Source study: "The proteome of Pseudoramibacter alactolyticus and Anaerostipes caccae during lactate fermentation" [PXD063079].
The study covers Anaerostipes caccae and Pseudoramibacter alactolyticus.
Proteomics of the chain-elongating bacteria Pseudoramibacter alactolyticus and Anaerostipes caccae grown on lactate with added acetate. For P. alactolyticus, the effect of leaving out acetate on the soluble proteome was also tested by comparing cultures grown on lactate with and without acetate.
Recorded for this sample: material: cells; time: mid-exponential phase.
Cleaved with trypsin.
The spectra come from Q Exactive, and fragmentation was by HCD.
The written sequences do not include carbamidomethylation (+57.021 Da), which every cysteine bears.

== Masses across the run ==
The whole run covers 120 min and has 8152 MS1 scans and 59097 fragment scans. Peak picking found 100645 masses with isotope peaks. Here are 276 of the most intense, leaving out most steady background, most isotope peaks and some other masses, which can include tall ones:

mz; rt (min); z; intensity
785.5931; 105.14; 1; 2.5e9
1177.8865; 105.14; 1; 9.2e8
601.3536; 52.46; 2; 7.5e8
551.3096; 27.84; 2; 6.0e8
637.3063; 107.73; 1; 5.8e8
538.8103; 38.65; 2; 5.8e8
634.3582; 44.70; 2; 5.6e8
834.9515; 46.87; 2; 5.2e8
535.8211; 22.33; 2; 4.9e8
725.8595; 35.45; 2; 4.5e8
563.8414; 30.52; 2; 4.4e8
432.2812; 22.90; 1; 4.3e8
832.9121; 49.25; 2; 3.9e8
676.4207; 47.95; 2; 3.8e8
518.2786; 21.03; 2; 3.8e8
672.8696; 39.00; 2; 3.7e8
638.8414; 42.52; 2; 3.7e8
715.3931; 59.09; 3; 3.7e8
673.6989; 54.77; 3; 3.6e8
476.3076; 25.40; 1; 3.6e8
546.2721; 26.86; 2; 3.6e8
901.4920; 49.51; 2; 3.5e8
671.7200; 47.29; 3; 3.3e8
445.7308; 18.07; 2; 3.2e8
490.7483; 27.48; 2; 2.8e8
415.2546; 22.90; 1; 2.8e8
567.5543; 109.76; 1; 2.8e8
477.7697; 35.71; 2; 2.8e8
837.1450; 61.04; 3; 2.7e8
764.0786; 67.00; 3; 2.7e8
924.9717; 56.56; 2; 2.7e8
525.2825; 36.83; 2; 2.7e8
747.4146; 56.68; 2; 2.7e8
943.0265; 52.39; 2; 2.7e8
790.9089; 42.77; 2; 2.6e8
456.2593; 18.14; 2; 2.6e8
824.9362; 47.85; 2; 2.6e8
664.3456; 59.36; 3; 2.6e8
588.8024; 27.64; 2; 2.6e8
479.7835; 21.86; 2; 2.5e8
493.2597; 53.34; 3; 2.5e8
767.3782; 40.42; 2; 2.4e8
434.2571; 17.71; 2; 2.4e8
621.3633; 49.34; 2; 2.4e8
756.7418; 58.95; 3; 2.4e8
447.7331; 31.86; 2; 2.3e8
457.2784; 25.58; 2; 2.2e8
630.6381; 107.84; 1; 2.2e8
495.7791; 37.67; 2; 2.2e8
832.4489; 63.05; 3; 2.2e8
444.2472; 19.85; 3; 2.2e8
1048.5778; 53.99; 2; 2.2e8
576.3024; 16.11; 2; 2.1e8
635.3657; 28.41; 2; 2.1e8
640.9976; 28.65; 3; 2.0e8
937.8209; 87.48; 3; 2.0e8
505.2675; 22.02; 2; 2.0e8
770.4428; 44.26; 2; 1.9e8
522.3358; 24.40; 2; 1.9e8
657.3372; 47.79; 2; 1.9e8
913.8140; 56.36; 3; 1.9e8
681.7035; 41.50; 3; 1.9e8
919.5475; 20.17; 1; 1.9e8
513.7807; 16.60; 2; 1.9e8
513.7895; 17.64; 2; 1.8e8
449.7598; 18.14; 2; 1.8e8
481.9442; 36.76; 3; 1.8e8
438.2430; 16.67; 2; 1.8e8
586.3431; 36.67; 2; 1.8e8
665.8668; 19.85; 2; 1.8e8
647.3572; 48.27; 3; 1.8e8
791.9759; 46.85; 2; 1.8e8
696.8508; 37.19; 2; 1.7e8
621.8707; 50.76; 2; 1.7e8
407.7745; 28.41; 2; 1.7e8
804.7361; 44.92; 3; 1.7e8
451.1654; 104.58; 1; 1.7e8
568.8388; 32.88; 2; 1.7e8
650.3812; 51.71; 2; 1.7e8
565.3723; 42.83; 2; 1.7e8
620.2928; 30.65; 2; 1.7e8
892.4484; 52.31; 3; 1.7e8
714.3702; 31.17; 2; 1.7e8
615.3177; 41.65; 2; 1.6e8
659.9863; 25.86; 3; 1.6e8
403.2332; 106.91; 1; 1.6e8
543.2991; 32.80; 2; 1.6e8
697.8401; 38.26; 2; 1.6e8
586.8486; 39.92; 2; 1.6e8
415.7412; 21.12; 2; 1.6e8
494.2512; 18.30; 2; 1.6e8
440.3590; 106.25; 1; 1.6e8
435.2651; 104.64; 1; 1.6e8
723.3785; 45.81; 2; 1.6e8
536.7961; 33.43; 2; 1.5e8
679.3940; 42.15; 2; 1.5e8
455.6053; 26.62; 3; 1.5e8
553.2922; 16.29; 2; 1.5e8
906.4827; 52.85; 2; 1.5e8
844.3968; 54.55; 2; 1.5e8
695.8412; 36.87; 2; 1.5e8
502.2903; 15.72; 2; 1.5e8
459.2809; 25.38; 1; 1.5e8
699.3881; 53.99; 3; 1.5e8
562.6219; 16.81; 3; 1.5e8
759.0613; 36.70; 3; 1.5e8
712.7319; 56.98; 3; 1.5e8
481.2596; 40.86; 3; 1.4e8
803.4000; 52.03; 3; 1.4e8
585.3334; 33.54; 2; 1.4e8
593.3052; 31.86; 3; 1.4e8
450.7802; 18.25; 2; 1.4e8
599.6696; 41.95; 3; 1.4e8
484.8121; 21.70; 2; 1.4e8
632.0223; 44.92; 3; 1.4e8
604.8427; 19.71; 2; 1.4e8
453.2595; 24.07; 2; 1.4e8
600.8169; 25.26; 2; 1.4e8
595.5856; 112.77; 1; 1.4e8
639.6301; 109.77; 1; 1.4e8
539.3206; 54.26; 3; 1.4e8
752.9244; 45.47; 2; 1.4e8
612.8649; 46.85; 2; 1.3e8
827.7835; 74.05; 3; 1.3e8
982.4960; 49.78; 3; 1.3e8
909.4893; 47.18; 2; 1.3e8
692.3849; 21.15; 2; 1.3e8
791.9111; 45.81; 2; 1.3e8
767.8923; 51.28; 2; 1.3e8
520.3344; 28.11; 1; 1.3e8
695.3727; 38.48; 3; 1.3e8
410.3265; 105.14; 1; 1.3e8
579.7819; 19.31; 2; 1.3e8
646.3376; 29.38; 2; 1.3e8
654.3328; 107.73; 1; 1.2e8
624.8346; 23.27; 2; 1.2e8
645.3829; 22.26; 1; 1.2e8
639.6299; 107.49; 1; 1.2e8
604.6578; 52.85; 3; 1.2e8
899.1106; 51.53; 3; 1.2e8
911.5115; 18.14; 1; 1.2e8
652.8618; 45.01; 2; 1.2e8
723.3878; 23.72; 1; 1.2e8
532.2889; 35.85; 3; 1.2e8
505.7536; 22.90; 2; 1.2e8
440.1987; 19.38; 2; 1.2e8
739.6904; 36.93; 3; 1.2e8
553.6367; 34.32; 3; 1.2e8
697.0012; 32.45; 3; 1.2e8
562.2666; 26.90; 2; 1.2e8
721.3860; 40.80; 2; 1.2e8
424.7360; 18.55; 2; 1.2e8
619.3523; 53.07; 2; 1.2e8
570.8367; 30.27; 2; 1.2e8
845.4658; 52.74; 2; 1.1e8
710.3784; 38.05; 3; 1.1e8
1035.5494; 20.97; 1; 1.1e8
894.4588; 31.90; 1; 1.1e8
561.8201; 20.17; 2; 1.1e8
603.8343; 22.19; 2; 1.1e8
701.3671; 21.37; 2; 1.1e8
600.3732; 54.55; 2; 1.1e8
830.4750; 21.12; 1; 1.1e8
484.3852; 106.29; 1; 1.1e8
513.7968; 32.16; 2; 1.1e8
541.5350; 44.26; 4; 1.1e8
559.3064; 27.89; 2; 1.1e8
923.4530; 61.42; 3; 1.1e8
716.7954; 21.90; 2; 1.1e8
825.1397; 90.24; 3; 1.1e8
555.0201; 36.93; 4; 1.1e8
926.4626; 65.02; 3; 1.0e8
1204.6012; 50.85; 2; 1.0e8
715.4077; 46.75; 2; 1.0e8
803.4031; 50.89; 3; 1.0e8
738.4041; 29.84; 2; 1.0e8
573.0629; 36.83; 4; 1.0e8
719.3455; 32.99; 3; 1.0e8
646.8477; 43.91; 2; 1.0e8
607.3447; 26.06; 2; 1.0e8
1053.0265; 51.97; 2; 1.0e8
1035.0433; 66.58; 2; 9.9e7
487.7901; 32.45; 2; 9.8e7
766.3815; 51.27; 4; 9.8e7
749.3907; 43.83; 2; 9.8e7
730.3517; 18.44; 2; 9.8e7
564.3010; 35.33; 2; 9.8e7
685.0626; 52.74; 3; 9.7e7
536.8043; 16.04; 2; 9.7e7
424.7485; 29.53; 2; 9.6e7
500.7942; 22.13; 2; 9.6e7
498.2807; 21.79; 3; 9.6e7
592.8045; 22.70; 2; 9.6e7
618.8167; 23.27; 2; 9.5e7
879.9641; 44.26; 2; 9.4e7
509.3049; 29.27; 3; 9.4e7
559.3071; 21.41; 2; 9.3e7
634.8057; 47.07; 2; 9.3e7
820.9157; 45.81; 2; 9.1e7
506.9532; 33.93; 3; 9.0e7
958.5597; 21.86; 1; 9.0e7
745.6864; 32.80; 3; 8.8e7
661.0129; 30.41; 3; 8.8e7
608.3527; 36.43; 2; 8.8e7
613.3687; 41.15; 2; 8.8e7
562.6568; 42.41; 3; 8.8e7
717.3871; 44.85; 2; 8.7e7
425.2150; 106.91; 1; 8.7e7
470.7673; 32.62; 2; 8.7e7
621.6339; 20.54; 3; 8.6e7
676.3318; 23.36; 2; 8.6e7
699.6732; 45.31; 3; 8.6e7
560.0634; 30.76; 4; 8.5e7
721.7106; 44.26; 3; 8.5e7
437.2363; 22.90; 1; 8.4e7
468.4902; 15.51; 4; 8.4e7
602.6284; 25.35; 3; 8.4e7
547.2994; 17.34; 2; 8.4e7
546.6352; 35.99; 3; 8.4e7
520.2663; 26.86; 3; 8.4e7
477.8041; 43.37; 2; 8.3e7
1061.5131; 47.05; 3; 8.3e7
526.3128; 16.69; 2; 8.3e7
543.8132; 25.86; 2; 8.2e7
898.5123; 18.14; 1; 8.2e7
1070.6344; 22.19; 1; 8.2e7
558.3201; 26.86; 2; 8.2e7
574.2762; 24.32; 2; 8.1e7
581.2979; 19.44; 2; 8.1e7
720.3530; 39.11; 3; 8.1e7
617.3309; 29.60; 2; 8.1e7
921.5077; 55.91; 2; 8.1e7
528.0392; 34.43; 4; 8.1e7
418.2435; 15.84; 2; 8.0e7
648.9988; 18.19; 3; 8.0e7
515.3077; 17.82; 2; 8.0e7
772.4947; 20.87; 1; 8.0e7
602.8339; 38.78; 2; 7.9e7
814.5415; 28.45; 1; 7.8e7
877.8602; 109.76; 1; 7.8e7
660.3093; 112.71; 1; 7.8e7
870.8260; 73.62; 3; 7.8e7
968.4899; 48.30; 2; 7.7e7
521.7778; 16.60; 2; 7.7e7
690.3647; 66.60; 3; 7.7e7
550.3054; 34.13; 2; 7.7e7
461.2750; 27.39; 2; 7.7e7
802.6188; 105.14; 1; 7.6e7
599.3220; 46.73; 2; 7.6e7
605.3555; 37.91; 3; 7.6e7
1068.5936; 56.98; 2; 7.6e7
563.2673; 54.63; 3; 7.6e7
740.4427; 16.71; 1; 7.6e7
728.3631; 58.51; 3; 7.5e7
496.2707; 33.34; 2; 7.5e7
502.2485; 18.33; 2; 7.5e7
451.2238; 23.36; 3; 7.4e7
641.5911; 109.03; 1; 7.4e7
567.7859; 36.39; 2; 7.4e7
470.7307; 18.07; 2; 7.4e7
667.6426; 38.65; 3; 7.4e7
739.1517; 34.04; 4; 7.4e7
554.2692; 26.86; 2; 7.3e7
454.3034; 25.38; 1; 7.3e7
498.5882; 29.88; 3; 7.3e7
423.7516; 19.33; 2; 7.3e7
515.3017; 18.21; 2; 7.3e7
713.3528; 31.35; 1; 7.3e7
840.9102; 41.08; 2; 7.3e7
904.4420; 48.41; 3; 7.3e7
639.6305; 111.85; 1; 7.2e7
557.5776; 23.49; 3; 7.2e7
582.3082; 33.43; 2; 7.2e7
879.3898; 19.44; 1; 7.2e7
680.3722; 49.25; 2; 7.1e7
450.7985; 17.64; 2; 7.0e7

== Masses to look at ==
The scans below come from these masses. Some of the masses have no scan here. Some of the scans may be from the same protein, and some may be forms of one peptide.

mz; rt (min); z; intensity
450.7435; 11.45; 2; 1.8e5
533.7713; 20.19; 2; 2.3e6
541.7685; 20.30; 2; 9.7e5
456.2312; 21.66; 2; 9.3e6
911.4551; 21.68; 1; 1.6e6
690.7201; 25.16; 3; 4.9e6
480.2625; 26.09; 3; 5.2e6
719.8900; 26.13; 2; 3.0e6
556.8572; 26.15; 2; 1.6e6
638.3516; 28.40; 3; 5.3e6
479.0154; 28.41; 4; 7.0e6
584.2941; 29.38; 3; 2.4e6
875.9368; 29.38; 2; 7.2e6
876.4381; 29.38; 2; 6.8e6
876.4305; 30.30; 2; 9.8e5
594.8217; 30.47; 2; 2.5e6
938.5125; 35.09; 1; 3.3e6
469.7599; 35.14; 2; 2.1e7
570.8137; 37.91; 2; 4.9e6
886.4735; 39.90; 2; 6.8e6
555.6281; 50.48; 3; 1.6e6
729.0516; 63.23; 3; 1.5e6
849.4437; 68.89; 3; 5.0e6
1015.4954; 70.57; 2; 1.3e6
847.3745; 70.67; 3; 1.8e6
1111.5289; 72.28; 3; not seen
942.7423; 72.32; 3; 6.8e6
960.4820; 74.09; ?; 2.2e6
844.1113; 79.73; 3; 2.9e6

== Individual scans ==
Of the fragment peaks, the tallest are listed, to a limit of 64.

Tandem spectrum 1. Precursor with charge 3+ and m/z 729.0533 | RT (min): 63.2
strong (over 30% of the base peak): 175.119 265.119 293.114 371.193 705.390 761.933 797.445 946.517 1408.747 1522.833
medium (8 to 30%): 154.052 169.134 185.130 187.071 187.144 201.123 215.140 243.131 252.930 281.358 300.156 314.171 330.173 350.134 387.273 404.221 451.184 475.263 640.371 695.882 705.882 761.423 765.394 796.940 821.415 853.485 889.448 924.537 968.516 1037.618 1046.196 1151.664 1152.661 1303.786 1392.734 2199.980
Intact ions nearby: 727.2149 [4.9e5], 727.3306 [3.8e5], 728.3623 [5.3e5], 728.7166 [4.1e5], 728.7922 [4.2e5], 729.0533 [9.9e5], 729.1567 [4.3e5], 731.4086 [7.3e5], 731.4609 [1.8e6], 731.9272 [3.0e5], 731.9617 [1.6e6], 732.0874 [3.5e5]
Plausible peptides:
1. YEGELAIEQNLDKFFIVR via the M+1 peak, secure, 99%
Fragment annotation: y1 = 175.119, y3 = 387.273, y7 = 924.537, y8 = 1037.618, y9 = 1151.664, y10++ = 640.371, y11 = 1408.747, y12++ = 761.423, y13++ = 796.940, y14++ = 853.485, y16++ = 946.517, b2 = 293.114, b3 = 350.134, y11-H2O++ = 695.882, a2 = 265.119, LA internal = 185.130, EG internal = 187.071, GEL internal = 300.156, ELA internal = 314.171, IEQ internal = 371.193, y13++ M+1 = 797.445, y9 M+1 = 1152.661

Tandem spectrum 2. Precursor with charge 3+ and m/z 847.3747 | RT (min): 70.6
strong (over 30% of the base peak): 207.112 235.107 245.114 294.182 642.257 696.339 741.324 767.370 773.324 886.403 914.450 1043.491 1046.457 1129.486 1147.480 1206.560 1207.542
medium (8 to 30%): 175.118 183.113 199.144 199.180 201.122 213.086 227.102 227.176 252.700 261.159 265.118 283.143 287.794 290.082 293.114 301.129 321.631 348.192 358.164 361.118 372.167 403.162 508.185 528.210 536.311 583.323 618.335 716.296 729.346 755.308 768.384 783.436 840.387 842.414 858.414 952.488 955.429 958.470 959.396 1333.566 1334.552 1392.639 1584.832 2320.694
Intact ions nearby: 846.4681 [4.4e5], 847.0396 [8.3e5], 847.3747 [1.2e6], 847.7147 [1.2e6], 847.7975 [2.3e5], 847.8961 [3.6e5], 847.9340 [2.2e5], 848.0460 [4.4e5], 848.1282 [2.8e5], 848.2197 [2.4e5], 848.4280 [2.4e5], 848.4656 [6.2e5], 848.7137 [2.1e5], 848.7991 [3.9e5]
Plausible peptides:
1. YHATNEGLCTWYEFACEIFK via the M+1 peak, secure, 99%
Fragment annotation: y2 = 294.182, y4 = 536.311, y5 = 696.339, y6 = 767.370, y7 = 914.450, y8 = 1043.491, y9 = 1206.560, y10 = 1392.639, b2 = 301.129, b3 = 372.167, b6 = 716.296, b7 = 773.324, b8 = 886.403, b10 = 1147.480, b11 = 1333.566, b7-H2O = 755.308, b10-H2O = 1129.486, a8 = 858.414, IF internal = 261.159, YE-CO internal = 265.118, CE internal = 290.082, YE internal = 293.114, ACE internal = 361.118, EFAC internal = 508.185

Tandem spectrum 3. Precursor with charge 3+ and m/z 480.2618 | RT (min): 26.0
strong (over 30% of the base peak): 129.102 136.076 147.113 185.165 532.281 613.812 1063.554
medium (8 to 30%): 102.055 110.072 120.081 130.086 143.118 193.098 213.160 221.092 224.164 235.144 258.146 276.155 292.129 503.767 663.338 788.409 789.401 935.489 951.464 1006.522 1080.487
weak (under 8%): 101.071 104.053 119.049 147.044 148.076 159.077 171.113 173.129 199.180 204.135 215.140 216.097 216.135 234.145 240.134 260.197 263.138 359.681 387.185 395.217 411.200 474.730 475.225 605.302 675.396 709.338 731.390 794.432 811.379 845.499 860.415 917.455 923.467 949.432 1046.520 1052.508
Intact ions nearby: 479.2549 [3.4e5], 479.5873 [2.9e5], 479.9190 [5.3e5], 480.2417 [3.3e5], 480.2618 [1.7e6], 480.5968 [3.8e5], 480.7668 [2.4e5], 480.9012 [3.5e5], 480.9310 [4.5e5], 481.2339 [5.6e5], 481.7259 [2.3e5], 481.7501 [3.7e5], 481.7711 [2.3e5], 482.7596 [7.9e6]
Plausible peptides:
1. IVYGAFNRIEEK, secure, 99%
Fragment annotation: y1 = 147.113, y2 = 276.155, y7 = 935.489, y8 = 1006.522, y8++ = 503.767, y9 = 1063.554, y9++ = 532.281, y10++ = 613.812, y11++ = 663.338, b2 = 213.160, y1-H2O = 129.102, y1-NH3 = 130.086, y2-H2O = 258.146, y3-H2O = 387.185, y9-NH3 = 1046.520, y10-NH3++ = 605.302, a2 = 185.165, YG-CO internal = 193.098, YG internal = 221.092, VY-CO internal = 235.144, VY internal = 263.138, YGA internal = 292.129, immonium E = 102.055, immonium F = 120.081, immonium Y = 136.076

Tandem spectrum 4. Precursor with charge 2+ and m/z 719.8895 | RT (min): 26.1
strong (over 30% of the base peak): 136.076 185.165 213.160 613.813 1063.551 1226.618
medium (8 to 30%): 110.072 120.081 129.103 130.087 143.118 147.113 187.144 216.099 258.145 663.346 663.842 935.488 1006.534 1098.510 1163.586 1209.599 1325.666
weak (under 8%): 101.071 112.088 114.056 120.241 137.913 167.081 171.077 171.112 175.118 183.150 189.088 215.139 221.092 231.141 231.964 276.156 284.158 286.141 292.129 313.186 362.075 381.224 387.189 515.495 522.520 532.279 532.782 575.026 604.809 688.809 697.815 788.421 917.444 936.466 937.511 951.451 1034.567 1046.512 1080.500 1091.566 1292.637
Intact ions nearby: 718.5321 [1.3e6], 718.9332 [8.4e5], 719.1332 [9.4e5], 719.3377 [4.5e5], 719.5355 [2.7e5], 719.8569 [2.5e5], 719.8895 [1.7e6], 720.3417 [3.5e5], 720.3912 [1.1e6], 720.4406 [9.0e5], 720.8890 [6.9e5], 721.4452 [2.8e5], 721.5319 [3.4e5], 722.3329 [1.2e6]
Same neutral mass as scan 3, at another charge and at about the same time. The peaks in common include that scan's y1, y2, y7, y8, y9, y9++, y10++ and y11++.
Plausible peptides:
1. IVYGAFNRIEEK, secure, 99%
Fragment annotation: y1 = 147.113, y2 = 276.156, y6 = 788.421, y7 = 935.488, y8 = 1006.534, y9 = 1063.551, y9++ = 532.279, y10 = 1226.618, y10++ = 613.813, y11++ = 663.346, b2 = 213.160, b9 = 1034.567, y1-H2O = 129.103, y1-NH3 = 130.087, y2-H2O = 258.145, y3-H2O = 387.189, y10-NH3 = 1209.599, y10-H2O++ = 604.809, a2 = 185.165, YG internal = 221.092, YGA internal = 292.129, immonium R-NH3 = 112.088, immonium F = 120.081, immonium Y = 136.076, y9++ M+1 = 532.782, y11++ M+1 = 663.842

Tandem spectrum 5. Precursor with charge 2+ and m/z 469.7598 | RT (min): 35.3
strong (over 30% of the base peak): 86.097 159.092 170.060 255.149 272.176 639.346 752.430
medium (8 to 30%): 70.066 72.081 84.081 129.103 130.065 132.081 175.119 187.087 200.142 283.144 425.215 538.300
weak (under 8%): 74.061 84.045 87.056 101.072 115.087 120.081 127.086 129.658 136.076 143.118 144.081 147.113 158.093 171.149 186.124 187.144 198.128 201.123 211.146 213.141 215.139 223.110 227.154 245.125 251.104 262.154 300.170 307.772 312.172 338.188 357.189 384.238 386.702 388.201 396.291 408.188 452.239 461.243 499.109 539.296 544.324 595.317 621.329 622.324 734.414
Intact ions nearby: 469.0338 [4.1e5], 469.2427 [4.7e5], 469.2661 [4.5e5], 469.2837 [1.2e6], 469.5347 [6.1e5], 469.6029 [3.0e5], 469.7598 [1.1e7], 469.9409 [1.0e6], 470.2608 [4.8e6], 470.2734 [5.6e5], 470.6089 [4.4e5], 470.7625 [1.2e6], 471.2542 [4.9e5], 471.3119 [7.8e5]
Plausible peptides:
1. WLTLYSR, secure, 99%
Fragment annotation: y1 = 175.119, y2 = 262.154, y3 = 425.215, y4 = 538.300, y5 = 639.346, y6 = 752.430, b2 = 300.170, y1-NH3 = 158.093, y2-NH3 = 245.125, y3-NH3 = 408.188, y5-NH3 = 622.324, y6-H2O = 734.414, a2 = 272.176, prec-NH3++ = 461.243, LT-CO internal = 187.144, LT internal = 215.139, YS-CO internal = 223.110, YS internal = 251.104, immonium T = 74.061, immonium L/I = 86.097, immonium Y = 136.076, immonium W = 159.092

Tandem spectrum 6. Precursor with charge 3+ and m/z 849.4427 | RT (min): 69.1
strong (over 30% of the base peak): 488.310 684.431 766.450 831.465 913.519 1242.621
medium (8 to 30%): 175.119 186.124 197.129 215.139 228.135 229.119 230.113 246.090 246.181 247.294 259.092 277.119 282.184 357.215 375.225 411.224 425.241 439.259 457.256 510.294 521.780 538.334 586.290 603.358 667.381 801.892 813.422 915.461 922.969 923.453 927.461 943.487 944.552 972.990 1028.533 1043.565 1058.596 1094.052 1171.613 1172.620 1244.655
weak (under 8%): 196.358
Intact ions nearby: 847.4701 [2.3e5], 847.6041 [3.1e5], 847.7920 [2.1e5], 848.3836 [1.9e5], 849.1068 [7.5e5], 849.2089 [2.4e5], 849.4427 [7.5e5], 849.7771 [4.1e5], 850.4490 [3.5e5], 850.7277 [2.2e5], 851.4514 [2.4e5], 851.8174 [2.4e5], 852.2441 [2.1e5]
Plausible peptides:
1. AGKPALEVFEEAMNNIM(ox)PVLEVK via the M+1 peak, secure, 99%
Fragment annotation: y2 = 246.181, y3 = 375.225, y4 = 488.310, y6 = 684.431, y7 = 831.465, y8 = 944.552, y9 = 1058.596, y10 = 1172.620, b6 = 538.334, b7 = 667.381, b8 = 766.450, b9 = 913.519, b9++ = 457.256, b10++ = 521.780, b11 = 1171.613, b12 = 1242.621, y3-H2O = 357.215, GK internal = 186.124, PV internal = 197.129, NI internal = 228.135, EV internal = 229.119, MN internal = 246.090, EE internal = 259.092, FE internal = 277.119, PAL internal = 282.184, PALE internal = 411.224, PVLE internal = 439.259, PALEV internal = 510.294

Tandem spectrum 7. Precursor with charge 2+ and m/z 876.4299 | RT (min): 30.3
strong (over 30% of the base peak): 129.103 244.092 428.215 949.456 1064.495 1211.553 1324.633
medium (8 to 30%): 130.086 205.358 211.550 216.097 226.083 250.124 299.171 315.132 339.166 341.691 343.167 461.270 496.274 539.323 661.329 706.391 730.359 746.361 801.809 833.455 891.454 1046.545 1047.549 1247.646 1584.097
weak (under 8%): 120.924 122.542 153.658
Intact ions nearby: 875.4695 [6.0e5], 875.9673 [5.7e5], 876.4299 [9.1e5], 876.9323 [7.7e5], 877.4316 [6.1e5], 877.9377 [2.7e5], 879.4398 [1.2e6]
Plausible peptides:
1. LANEIFDASN(deam)NTGASVK, uncertain, 55%
2. LANEIFDASNN(deam)TGASVK, outside chance, 30%
The site of the modification is ambiguous.
Fragment annotation for the leading candidate: y5 = 461.270, y10 = 949.456, y11 = 1064.495, y12 = 1211.553, y13 = 1324.633, b3 = 299.171, b4 = 428.215, y1-H2O = 129.103, y1-NH3 = 130.086, GAS internal = 216.097, ANE internal = 315.132

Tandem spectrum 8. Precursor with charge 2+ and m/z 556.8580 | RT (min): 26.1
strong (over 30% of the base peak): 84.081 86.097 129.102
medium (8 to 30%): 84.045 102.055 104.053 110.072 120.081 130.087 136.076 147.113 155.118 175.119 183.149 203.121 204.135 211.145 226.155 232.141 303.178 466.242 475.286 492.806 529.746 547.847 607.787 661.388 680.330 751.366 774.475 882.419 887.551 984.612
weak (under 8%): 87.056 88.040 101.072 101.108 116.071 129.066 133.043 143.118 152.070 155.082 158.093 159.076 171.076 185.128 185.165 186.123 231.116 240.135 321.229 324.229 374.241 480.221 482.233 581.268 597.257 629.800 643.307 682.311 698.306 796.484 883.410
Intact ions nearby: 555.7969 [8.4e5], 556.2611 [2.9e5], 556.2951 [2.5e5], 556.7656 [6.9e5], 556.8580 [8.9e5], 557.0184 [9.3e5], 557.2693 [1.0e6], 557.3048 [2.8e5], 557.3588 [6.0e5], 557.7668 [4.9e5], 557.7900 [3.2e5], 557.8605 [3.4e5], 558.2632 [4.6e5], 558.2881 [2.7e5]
Plausible peptides:
1. KPLISVTGIGK, secure, 99%
Fragment annotation: y1 = 147.113, y2 = 204.135, y4 = 374.241, y5 = 475.286, y7 = 661.388, y8 = 774.475, y9 = 887.551, y10 = 984.612, y10++ = 492.806, b2 = 226.155, b8 = 796.484, y1-H2O = 129.102, y1-NH3 = 130.087, y2-H2O = 186.123, b3-H2O = 321.229, a1 = 101.108, prec-H2O++ = 547.847, PLI internal = 324.229, immonium K-NH3 = 84.081, immonium L/I = 86.097

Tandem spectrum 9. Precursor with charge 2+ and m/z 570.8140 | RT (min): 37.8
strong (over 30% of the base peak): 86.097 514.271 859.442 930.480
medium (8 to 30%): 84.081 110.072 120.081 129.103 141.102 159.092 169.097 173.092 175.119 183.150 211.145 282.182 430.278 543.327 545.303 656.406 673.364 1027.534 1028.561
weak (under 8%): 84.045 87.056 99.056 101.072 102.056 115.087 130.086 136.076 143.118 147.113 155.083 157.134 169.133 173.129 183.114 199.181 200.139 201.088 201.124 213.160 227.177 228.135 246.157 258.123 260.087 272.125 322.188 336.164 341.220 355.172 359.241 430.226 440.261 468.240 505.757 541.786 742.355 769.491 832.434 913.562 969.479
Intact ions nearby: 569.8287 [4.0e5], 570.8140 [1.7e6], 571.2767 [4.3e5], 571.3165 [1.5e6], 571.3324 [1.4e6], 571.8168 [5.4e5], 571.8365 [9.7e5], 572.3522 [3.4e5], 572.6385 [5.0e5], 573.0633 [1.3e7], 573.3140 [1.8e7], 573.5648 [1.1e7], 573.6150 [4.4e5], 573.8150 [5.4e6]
Plausible peptides:
1. LPAWQDALAR, secure, 99%
Fragment annotation: y1 = 175.119, y2 = 246.157, y3 = 359.241, y4 = 430.278, y5 = 545.303, y6 = 673.364, y7 = 859.442, y7++ = 430.226, y8 = 930.480, y9 = 1027.534, y9++ = 514.271, b2 = 211.145, b3 = 282.182, y9-NH3++ = 505.757, a2 = 183.150, PA-CO internal = 141.102, PA internal = 169.097, AW internal = 258.123, immonium Q-NH3 = 84.045, immonium L/I = 86.097, immonium Q = 101.072, immonium W = 159.092

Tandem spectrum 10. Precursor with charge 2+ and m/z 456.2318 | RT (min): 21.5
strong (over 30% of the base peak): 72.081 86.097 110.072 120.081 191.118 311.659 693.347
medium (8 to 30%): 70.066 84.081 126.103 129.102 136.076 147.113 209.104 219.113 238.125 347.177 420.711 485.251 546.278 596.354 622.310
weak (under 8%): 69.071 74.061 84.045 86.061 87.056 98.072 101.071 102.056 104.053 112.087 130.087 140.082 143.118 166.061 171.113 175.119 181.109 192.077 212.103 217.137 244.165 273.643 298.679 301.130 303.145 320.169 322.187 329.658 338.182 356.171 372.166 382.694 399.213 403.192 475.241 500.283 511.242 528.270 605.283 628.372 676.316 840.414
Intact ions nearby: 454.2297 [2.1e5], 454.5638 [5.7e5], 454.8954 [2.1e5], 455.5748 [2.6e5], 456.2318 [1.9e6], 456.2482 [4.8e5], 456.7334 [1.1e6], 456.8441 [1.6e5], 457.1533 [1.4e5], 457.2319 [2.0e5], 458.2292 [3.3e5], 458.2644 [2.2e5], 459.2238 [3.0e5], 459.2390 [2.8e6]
Plausible peptides:
1. AFAHYRF, secure, 99%
Fragment annotation: y2 = 322.187, y3 = 485.251, y4 = 622.310, y4++ = 311.659, y5 = 693.347, y5++ = 347.177, y6 = 840.414, y6++ = 420.711, b2 = 219.113, y4-NH3 = 605.283, y4-NH3++ = 303.145, y5-NH3 = 676.316, a2 = 191.118, AH-CO internal = 181.109, AH internal = 209.104, HY internal = 301.130, YR internal = 320.169, FAH internal = 356.171, AHY internal = 372.166, AHYR internal = 528.270, immonium H = 110.072, immonium R-NH3 = 112.087, immonium F = 120.081, immonium Y = 136.076

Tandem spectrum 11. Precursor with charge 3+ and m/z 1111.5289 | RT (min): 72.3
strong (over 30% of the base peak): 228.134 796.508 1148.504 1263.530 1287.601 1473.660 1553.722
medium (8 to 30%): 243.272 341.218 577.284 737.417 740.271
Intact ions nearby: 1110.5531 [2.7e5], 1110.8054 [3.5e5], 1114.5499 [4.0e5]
Plausible peptides:
1. QVITAADVDAVIHCAAYTAVDAAEDNAELCR, uncertain, 60%
Fragment annotation: y4 = 577.284, y10 = 1148.504, y11 = 1263.530, b2 = 228.134, b3 = 341.218

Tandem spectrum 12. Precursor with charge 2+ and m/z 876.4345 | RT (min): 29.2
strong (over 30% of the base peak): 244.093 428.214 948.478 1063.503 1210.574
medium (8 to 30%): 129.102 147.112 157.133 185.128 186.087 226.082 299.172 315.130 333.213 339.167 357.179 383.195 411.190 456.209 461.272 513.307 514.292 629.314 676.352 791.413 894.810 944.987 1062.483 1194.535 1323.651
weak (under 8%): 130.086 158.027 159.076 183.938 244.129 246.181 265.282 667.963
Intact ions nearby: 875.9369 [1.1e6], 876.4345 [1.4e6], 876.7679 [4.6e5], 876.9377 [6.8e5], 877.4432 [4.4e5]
Plausible peptides:
1. LANEIFDASNNTGASVK via the M+1 peak, secure, 99%
Fragment annotation: y1 = 147.112, y2 = 246.181, y3 = 333.213, y5 = 461.272, y10 = 948.478, y11 = 1063.503, y12 = 1210.574, y13 = 1323.651, b2 = 185.128, b3 = 299.172, b4 = 428.214, y1-H2O = 129.102, y1-NH3 = 130.086, b4-NH3 = 411.190, a2 = 157.133, AS internal = 159.076, AN internal = 186.087, NE-H2O internal = 226.082, NE internal = 244.093, ANE internal = 315.130, NEI-H2O internal = 339.167, NEI internal = 357.179

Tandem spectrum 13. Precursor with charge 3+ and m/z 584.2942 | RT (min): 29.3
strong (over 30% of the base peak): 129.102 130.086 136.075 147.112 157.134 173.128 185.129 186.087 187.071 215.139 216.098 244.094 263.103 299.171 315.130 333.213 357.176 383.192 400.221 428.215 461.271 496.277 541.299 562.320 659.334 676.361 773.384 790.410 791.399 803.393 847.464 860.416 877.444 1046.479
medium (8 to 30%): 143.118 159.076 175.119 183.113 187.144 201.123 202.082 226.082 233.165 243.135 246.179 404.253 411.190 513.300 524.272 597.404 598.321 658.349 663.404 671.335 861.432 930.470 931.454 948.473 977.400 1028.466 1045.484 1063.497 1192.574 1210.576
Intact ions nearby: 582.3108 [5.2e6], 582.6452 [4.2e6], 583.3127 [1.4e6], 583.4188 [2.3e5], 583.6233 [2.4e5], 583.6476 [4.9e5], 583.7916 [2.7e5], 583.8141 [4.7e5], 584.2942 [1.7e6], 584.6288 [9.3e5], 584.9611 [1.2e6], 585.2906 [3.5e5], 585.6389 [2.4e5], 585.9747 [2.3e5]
Plausible peptides:
1. LANEIFDASNNTGASVK, secure, 99%
Fragment annotation: y1 = 147.112, y2 = 246.179, y3 = 333.213, y4 = 404.253, y5 = 461.271, y6 = 562.320, y7 = 676.361, y8 = 790.410, y9 = 877.444, y10 = 948.473, y11 = 1063.497, y12 = 1210.576, b2 = 185.129, b3 = 299.171, b4 = 428.215, b5 = 541.299, b7 = 803.393, y1-H2O = 129.102, y1-NH3 = 130.086, y7-H2O = 658.349, y7-NH3 = 659.334, y8-NH3 = 773.384, y9-NH3 = 860.416, y10-H2O = 930.470, y10-NH3 = 931.454, y11-H2O = 1045.484, y11-NH3 = 1046.479, y12-H2O = 1192.574, b4-NH3 = 411.190, b5-NH3 = 524.272, b6-NH3 = 671.335, a2 = 157.134, a4 = 400.221, a5 = 513.300, AS internal = 159.076, AN internal = 186.087, DA internal = 187.071, SN internal = 202.082, EI-CO internal = 215.139, NT internal = 216.098, NE-H2O internal = 226.082, EI internal = 243.135, NE internal = 244.094, FD internal = 263.103, ANE internal = 315.130, NEI internal = 357.176

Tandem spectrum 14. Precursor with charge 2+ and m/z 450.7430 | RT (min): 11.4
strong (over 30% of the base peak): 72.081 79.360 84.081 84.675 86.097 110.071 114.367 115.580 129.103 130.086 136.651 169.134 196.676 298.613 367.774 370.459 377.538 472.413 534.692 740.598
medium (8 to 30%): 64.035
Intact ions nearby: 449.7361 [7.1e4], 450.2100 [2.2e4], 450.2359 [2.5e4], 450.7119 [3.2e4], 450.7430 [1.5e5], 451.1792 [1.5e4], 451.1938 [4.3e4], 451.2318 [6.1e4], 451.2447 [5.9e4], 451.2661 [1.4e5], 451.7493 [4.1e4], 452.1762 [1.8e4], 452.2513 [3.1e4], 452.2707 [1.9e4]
Plausible peptides: no reliable match

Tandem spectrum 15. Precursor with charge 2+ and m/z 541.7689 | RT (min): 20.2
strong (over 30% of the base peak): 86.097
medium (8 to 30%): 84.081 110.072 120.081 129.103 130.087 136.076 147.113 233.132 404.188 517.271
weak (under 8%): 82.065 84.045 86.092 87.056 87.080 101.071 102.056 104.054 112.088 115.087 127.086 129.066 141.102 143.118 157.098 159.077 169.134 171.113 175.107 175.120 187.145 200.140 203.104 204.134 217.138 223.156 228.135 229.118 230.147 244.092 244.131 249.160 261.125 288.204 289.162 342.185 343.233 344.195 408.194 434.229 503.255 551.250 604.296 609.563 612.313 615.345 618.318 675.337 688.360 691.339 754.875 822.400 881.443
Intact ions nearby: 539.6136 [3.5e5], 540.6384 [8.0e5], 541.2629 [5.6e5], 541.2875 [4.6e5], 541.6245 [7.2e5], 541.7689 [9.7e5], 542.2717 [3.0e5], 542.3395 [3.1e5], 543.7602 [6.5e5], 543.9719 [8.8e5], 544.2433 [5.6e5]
Plausible peptides:
1. M(ox)IFATGNQGK, secure, 99%
Fragment annotation: y1 = 147.113, y2 = 204.134, y5 = 503.255, y6 = 604.296, y7 = 675.337, y8 = 822.400, b2 = 261.125, b3 = 408.194, y1-H2O = 129.103, y1-NH3 = 130.087, b3-CH4SO = 344.195, a2 = 233.132, immonium Q-NH3 = 84.045, immonium K-NH3 = 84.081, immonium L/I = 86.097, immonium N = 87.056, immonium Q = 101.071, immonium M = 104.054, immonium F = 120.081

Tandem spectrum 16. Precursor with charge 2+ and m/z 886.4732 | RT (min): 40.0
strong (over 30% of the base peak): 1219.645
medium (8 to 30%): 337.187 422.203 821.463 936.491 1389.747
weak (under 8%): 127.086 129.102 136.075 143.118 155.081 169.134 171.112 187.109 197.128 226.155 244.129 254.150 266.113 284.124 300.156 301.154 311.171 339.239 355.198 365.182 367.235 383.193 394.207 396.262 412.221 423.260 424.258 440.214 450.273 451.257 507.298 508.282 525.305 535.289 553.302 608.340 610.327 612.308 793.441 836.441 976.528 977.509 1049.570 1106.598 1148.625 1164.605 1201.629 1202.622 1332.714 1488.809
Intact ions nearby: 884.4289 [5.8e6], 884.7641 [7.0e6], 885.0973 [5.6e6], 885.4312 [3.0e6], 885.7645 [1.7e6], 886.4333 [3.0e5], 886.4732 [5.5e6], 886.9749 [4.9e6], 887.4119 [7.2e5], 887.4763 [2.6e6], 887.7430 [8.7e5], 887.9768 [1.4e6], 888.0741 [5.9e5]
Plausible peptides:
1. GEPVQVHYTSGKWRK, uncertain, 55%
Fragment annotation: y11 = 1389.747, y12 = 1488.809, y13++ = 793.441, b3 = 284.124, b4 = 383.193, b6 = 610.327, y1-H2O = 129.102, b3-H2O = 266.113, b4-H2O = 365.182, a4 = 355.198, immonium Y = 136.075

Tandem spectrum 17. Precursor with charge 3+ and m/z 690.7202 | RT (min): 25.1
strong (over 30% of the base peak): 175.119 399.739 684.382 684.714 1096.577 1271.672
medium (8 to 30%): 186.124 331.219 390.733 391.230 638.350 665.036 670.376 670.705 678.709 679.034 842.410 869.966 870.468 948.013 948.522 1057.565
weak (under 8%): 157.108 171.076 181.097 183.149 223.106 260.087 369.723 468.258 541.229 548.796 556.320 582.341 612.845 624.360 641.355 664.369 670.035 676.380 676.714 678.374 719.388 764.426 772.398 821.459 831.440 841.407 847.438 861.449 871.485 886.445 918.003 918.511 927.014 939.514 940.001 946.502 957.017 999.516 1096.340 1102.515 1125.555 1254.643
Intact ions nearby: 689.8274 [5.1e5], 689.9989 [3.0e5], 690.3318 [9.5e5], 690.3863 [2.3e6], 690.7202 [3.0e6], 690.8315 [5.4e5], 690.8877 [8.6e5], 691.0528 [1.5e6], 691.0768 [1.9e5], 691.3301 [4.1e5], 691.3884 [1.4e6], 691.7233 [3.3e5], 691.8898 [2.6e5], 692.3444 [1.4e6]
Plausible peptides:
1. RIGGATYQVPIDVRPDRR via the M+1 peak, probable, 90%
Fragment annotation: y1 = 175.119, y2 = 331.219, y6++ = 399.739, y17++ = 957.017, y17+++ = 638.350, b6 = 556.320, b7 = 719.388, b8 = 847.438, b9 = 946.502, b12 = 1271.672, b16++ = 869.966, b17++ = 948.013, y1-H2O = 157.108, y6-H2O++ = 390.733, y6-NH3++ = 391.230, b12-NH3 = 1254.643, b16-NH3++ = 861.449, b17-NH3++ = 939.514, a9 = 918.511, prec-H2O+++ = 684.382, prec-NH3+++ = 684.714, DVRP internal = 468.258, b16++ M+1 = 870.468, b17++ M+1 = 948.522

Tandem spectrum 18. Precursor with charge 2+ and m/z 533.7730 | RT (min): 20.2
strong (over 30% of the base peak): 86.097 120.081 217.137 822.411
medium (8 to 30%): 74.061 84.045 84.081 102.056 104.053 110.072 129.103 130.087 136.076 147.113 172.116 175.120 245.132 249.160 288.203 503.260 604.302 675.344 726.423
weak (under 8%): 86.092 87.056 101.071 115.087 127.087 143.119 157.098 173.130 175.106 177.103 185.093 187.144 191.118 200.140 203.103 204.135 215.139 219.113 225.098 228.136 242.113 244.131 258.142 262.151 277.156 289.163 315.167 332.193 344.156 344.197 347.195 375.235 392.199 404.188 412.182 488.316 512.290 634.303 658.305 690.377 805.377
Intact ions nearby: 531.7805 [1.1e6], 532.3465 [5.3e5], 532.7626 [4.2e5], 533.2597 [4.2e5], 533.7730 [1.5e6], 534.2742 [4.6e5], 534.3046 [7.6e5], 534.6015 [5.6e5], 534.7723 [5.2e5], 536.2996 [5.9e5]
Relative to scan 15, this peptide measures about 15.99 Da lighter. Shared peaks include scan 15's y1, y2, y5, y6, y7 and y8. Shifted by that mass: that scan's b2 to 245.132, b3 to 392.199.
Plausible peptides:
1. MIFATGNQGK, secure, 99%
Fragment annotation: y1 = 147.113, y2 = 204.135, y3 = 332.193, y5 = 503.260, y6 = 604.302, y7 = 675.344, y8 = 822.411, b2 = 245.132, b3 = 392.199, y1-H2O = 129.103, y1-NH3 = 130.087, y3-NH3 = 315.167, y8-NH3 = 805.377, a2 = 217.137, FA-CO internal = 191.118, FA internal = 219.113, ATGN internal = 344.156, immonium T = 74.061, immonium Q-NH3 = 84.045, immonium K-NH3 = 84.081, immonium L/I = 86.097, immonium N = 87.056, immonium Q = 101.071, immonium M = 104.053, immonium F = 120.081

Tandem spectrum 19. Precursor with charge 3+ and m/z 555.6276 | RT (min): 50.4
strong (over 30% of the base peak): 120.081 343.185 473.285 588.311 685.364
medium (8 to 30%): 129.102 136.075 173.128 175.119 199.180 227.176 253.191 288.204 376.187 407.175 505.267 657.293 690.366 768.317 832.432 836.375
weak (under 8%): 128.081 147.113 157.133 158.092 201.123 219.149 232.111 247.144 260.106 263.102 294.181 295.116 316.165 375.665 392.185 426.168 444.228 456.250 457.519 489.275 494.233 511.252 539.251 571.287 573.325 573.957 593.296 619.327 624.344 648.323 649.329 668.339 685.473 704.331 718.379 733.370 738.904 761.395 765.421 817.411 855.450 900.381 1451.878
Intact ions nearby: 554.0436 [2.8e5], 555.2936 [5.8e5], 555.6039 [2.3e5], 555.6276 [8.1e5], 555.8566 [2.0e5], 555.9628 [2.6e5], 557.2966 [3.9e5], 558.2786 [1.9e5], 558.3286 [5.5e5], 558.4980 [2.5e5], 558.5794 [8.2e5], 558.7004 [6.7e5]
Plausible peptides:
1. FVCVIAAAFPDGQIR via the M+1 peak, secure, 99%
Fragment annotation: y1 = 175.119, y2 = 288.204, y4 = 473.285, y5 = 588.311, y6 = 685.364, y6++ = 343.185, b2 = 247.144, b3 = 407.175, b5 = 619.327, b6 = 690.366, b7 = 761.395, b8 = 832.432, y1-NH3 = 158.092, y5-NH3 = 571.287, y6-NH3 = 668.339, a2 = 219.149, VC-CO internal = 232.111, VC internal = 260.106, AFP internal = 316.165, CVIA internal = 444.228, PDGQI internal = 511.252, immonium F = 120.081

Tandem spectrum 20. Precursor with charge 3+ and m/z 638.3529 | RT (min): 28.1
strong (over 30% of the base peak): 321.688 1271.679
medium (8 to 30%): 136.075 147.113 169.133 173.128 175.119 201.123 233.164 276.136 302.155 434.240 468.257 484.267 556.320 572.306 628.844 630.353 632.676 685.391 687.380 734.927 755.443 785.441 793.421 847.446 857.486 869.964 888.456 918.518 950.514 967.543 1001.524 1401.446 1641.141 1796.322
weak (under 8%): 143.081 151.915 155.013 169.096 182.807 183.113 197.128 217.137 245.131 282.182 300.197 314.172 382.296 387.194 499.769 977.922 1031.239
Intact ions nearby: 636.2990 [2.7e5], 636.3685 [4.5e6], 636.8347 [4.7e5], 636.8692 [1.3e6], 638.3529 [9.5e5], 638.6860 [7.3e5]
Plausible peptides:
1. RIGGATYQVPIDVRPDR, probable, 90%
Fragment annotation: y1 = 175.119, y3 = 387.194, y5++ = 321.688, y8 = 967.543, y8++ = 484.267, b6 = 556.320, b8 = 847.446, b12 = 1271.679, b16++ = 869.964, y8-NH3 = 950.514, prec-NH3+++ = 632.676, VP-CO internal = 169.133, VP internal = 197.128, DVRP internal = 468.257, immonium Y = 136.075

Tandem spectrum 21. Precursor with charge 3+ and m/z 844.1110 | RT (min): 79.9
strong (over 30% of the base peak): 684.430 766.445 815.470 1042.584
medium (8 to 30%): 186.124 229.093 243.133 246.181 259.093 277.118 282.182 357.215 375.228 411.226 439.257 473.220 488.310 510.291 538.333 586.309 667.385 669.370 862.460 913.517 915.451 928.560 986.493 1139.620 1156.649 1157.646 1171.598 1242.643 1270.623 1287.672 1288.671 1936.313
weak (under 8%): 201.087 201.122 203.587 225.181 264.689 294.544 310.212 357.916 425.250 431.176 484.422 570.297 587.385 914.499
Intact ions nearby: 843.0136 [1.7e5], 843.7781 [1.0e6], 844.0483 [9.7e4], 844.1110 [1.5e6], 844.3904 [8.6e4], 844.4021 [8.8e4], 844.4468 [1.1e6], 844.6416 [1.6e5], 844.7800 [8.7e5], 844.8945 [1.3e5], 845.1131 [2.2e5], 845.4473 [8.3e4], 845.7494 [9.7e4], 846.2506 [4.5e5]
Plausible peptides:
1. AGKPALEVFEEAMNNIMPVLEVK via the M+1 peak, secure, 99%
Fragment annotation: y2 = 246.181, y3 = 375.228, y4 = 488.310, y5 = 587.385, y6 = 684.430, y7 = 815.470, y8 = 928.560, y9 = 1042.584, y10 = 1156.649, y11 = 1287.672, b5 = 425.250, b6 = 538.333, b7 = 667.385, b8 = 766.445, b9 = 913.517, b11 = 1171.598, b11++ = 586.309, b12 = 1242.643, y3-H2O = 357.215, y10-NH3 = 1139.620, GK internal = 186.124, EA internal = 201.087, NN internal = 229.093, LE internal = 243.133, EE internal = 259.093, FE internal = 277.118, PAL internal = 282.182, PVL internal = 310.212, PALE internal = 411.226, PVLE internal = 439.257, MNNI internal = 473.220, PALEV internal = 510.291, y10 M+1 = 1157.646, y11 M+1 = 1288.671

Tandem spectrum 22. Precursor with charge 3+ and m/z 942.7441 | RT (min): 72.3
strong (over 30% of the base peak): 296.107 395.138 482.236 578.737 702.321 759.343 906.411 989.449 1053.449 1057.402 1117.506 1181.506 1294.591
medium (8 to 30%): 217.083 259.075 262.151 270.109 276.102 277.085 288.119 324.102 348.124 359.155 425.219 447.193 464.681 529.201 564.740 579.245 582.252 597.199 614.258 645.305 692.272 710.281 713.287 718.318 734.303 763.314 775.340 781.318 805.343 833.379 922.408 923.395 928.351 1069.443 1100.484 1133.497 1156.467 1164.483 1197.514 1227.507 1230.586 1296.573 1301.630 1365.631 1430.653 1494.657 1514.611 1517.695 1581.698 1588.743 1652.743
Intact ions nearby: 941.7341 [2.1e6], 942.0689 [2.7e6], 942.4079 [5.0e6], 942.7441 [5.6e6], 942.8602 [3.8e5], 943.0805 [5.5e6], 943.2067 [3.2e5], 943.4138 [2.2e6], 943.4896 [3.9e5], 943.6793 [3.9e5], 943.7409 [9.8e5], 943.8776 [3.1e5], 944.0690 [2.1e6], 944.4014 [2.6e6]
Plausible peptides: unidentified

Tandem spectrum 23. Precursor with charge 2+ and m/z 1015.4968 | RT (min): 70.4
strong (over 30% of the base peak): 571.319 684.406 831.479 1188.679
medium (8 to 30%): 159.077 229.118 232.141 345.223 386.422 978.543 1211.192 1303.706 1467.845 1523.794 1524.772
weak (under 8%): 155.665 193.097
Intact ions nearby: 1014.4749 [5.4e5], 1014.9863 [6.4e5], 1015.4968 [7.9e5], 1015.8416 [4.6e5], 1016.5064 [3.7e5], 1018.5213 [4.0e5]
Plausible peptides:
1. GEN(deam)GFGYDPIFFLPELGR via the M+1 peak, favoured, 75%
2. GENGFGYDPIFFLPELGR via the M+2 peak, outside chance, 15%
The 1 Da shift has two readings: isotope or deamidation.
Fragment annotation for the leading candidate: y2 = 232.141, y3 = 345.223, y5 = 571.319, y6 = 684.406, y7 = 831.479, y8 = 978.543, y10 = 1188.679, y11 = 1303.706, y13 = 1523.794, a2 = 159.077

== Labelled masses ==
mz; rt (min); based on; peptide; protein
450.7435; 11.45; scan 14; unassigned; -
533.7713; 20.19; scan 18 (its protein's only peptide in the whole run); MIFATGNQGK; rdgB (rests on one peptide)
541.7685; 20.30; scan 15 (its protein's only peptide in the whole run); M(ox)IFATGNQGK; rdgB (rests on one peptide)
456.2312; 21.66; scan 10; AFAHYRF; rpsG
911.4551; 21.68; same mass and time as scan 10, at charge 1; AFAHYRF; rpsG
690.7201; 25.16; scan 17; RIGGATYQVPIDVRPDRR via the M+1 peak; rpsG
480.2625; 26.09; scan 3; IVYGAFNRIEEK; rpsG
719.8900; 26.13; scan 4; IVYGAFNRIEEK; rpsG
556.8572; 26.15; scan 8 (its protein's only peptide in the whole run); KPLISVTGIGK; Hydrogenase maturation factor (B0MEL7) (rests on one peptide)
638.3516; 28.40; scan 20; RIGGATYQVPIDVRPDR; rpsG
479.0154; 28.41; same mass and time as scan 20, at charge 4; RIGGATYQVPIDVRPDR; rpsG
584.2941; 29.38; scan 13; LANEIFDASNNTGASVK; rpsG
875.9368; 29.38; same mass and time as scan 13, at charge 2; LANEIFDASNNTGASVK; rpsG
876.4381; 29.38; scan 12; LANEIFDASNNTGASVK via the M+1 peak; rpsG
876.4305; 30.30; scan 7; LANEIFDASN(deam)NTGASVK (site uncertain); rpsG
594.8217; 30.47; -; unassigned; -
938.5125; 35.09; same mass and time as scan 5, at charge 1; WLTLYSR; rpsG
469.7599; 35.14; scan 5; WLTLYSR; rpsG
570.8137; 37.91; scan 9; LPAWQDALAR; rfbD
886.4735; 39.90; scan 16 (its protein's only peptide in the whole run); GEPVQVHYTSGKWRK (uncertain); NlpC/P60 family protein (B0MBW3), if the peptide is right (rests on one peptide)
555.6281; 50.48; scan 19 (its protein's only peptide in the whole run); FVCVIAAAFPDGQIR via the M+1 peak; rdgB (rests on one peptide)
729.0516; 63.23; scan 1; YEGELAIEQNLDKFFIVR via the M+1 peak; rfbD
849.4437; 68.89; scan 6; AGKPALEVFEEAMNNIM(ox)PVLEVK via the M+1 peak; rpsG
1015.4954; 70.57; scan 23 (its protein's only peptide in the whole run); GEN(deam)GFGYDPIFFLPELGR via the M+1 peak (uncertain); rdgB (rests on one peptide)
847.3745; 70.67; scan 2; YHATNEGLCTWYEFACEIFK via the M+1 peak; rfbD
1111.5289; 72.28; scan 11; QVITAADVDAVIHCAAYTAVDAAEDNAELCR (uncertain); rfbD, if the peptide is right
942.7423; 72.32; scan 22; unassigned; -
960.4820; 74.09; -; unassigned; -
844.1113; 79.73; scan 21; AGKPALEVFEEAMNNIMPVLEVK via the M+1 peak; rpsG

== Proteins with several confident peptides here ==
- Scans 1, 2 and 9: 3 peptides of dTDP-4-dehydrorhamnose reductase (rfbD, B0MHD2, Anaerostipes caccae). These scans cover residues 130-147, 205-224 and 265-274 of its 281 residues. Scan 11 may belong here too.
- Scans 3, 4, 5, 6, 7, 10, 12, 13, 17, 20 and 21: 7 peptides of Small ribosomal subunit protein uS7 (rpsG, B0MHE8, Anaerostipes caccae). These scans cover residues 61-95, 98-115, 122-128, 139-155 and 169-175 of its 175 residues.
- Scans 15, 18, 19 and 23: 3 peptides of dITP/XTP pyrophosphatase (rdgB, B0MID5, Anaerostipes caccae). These scans cover residues 5-14, 120-134 and 150-167 of its 194 residues.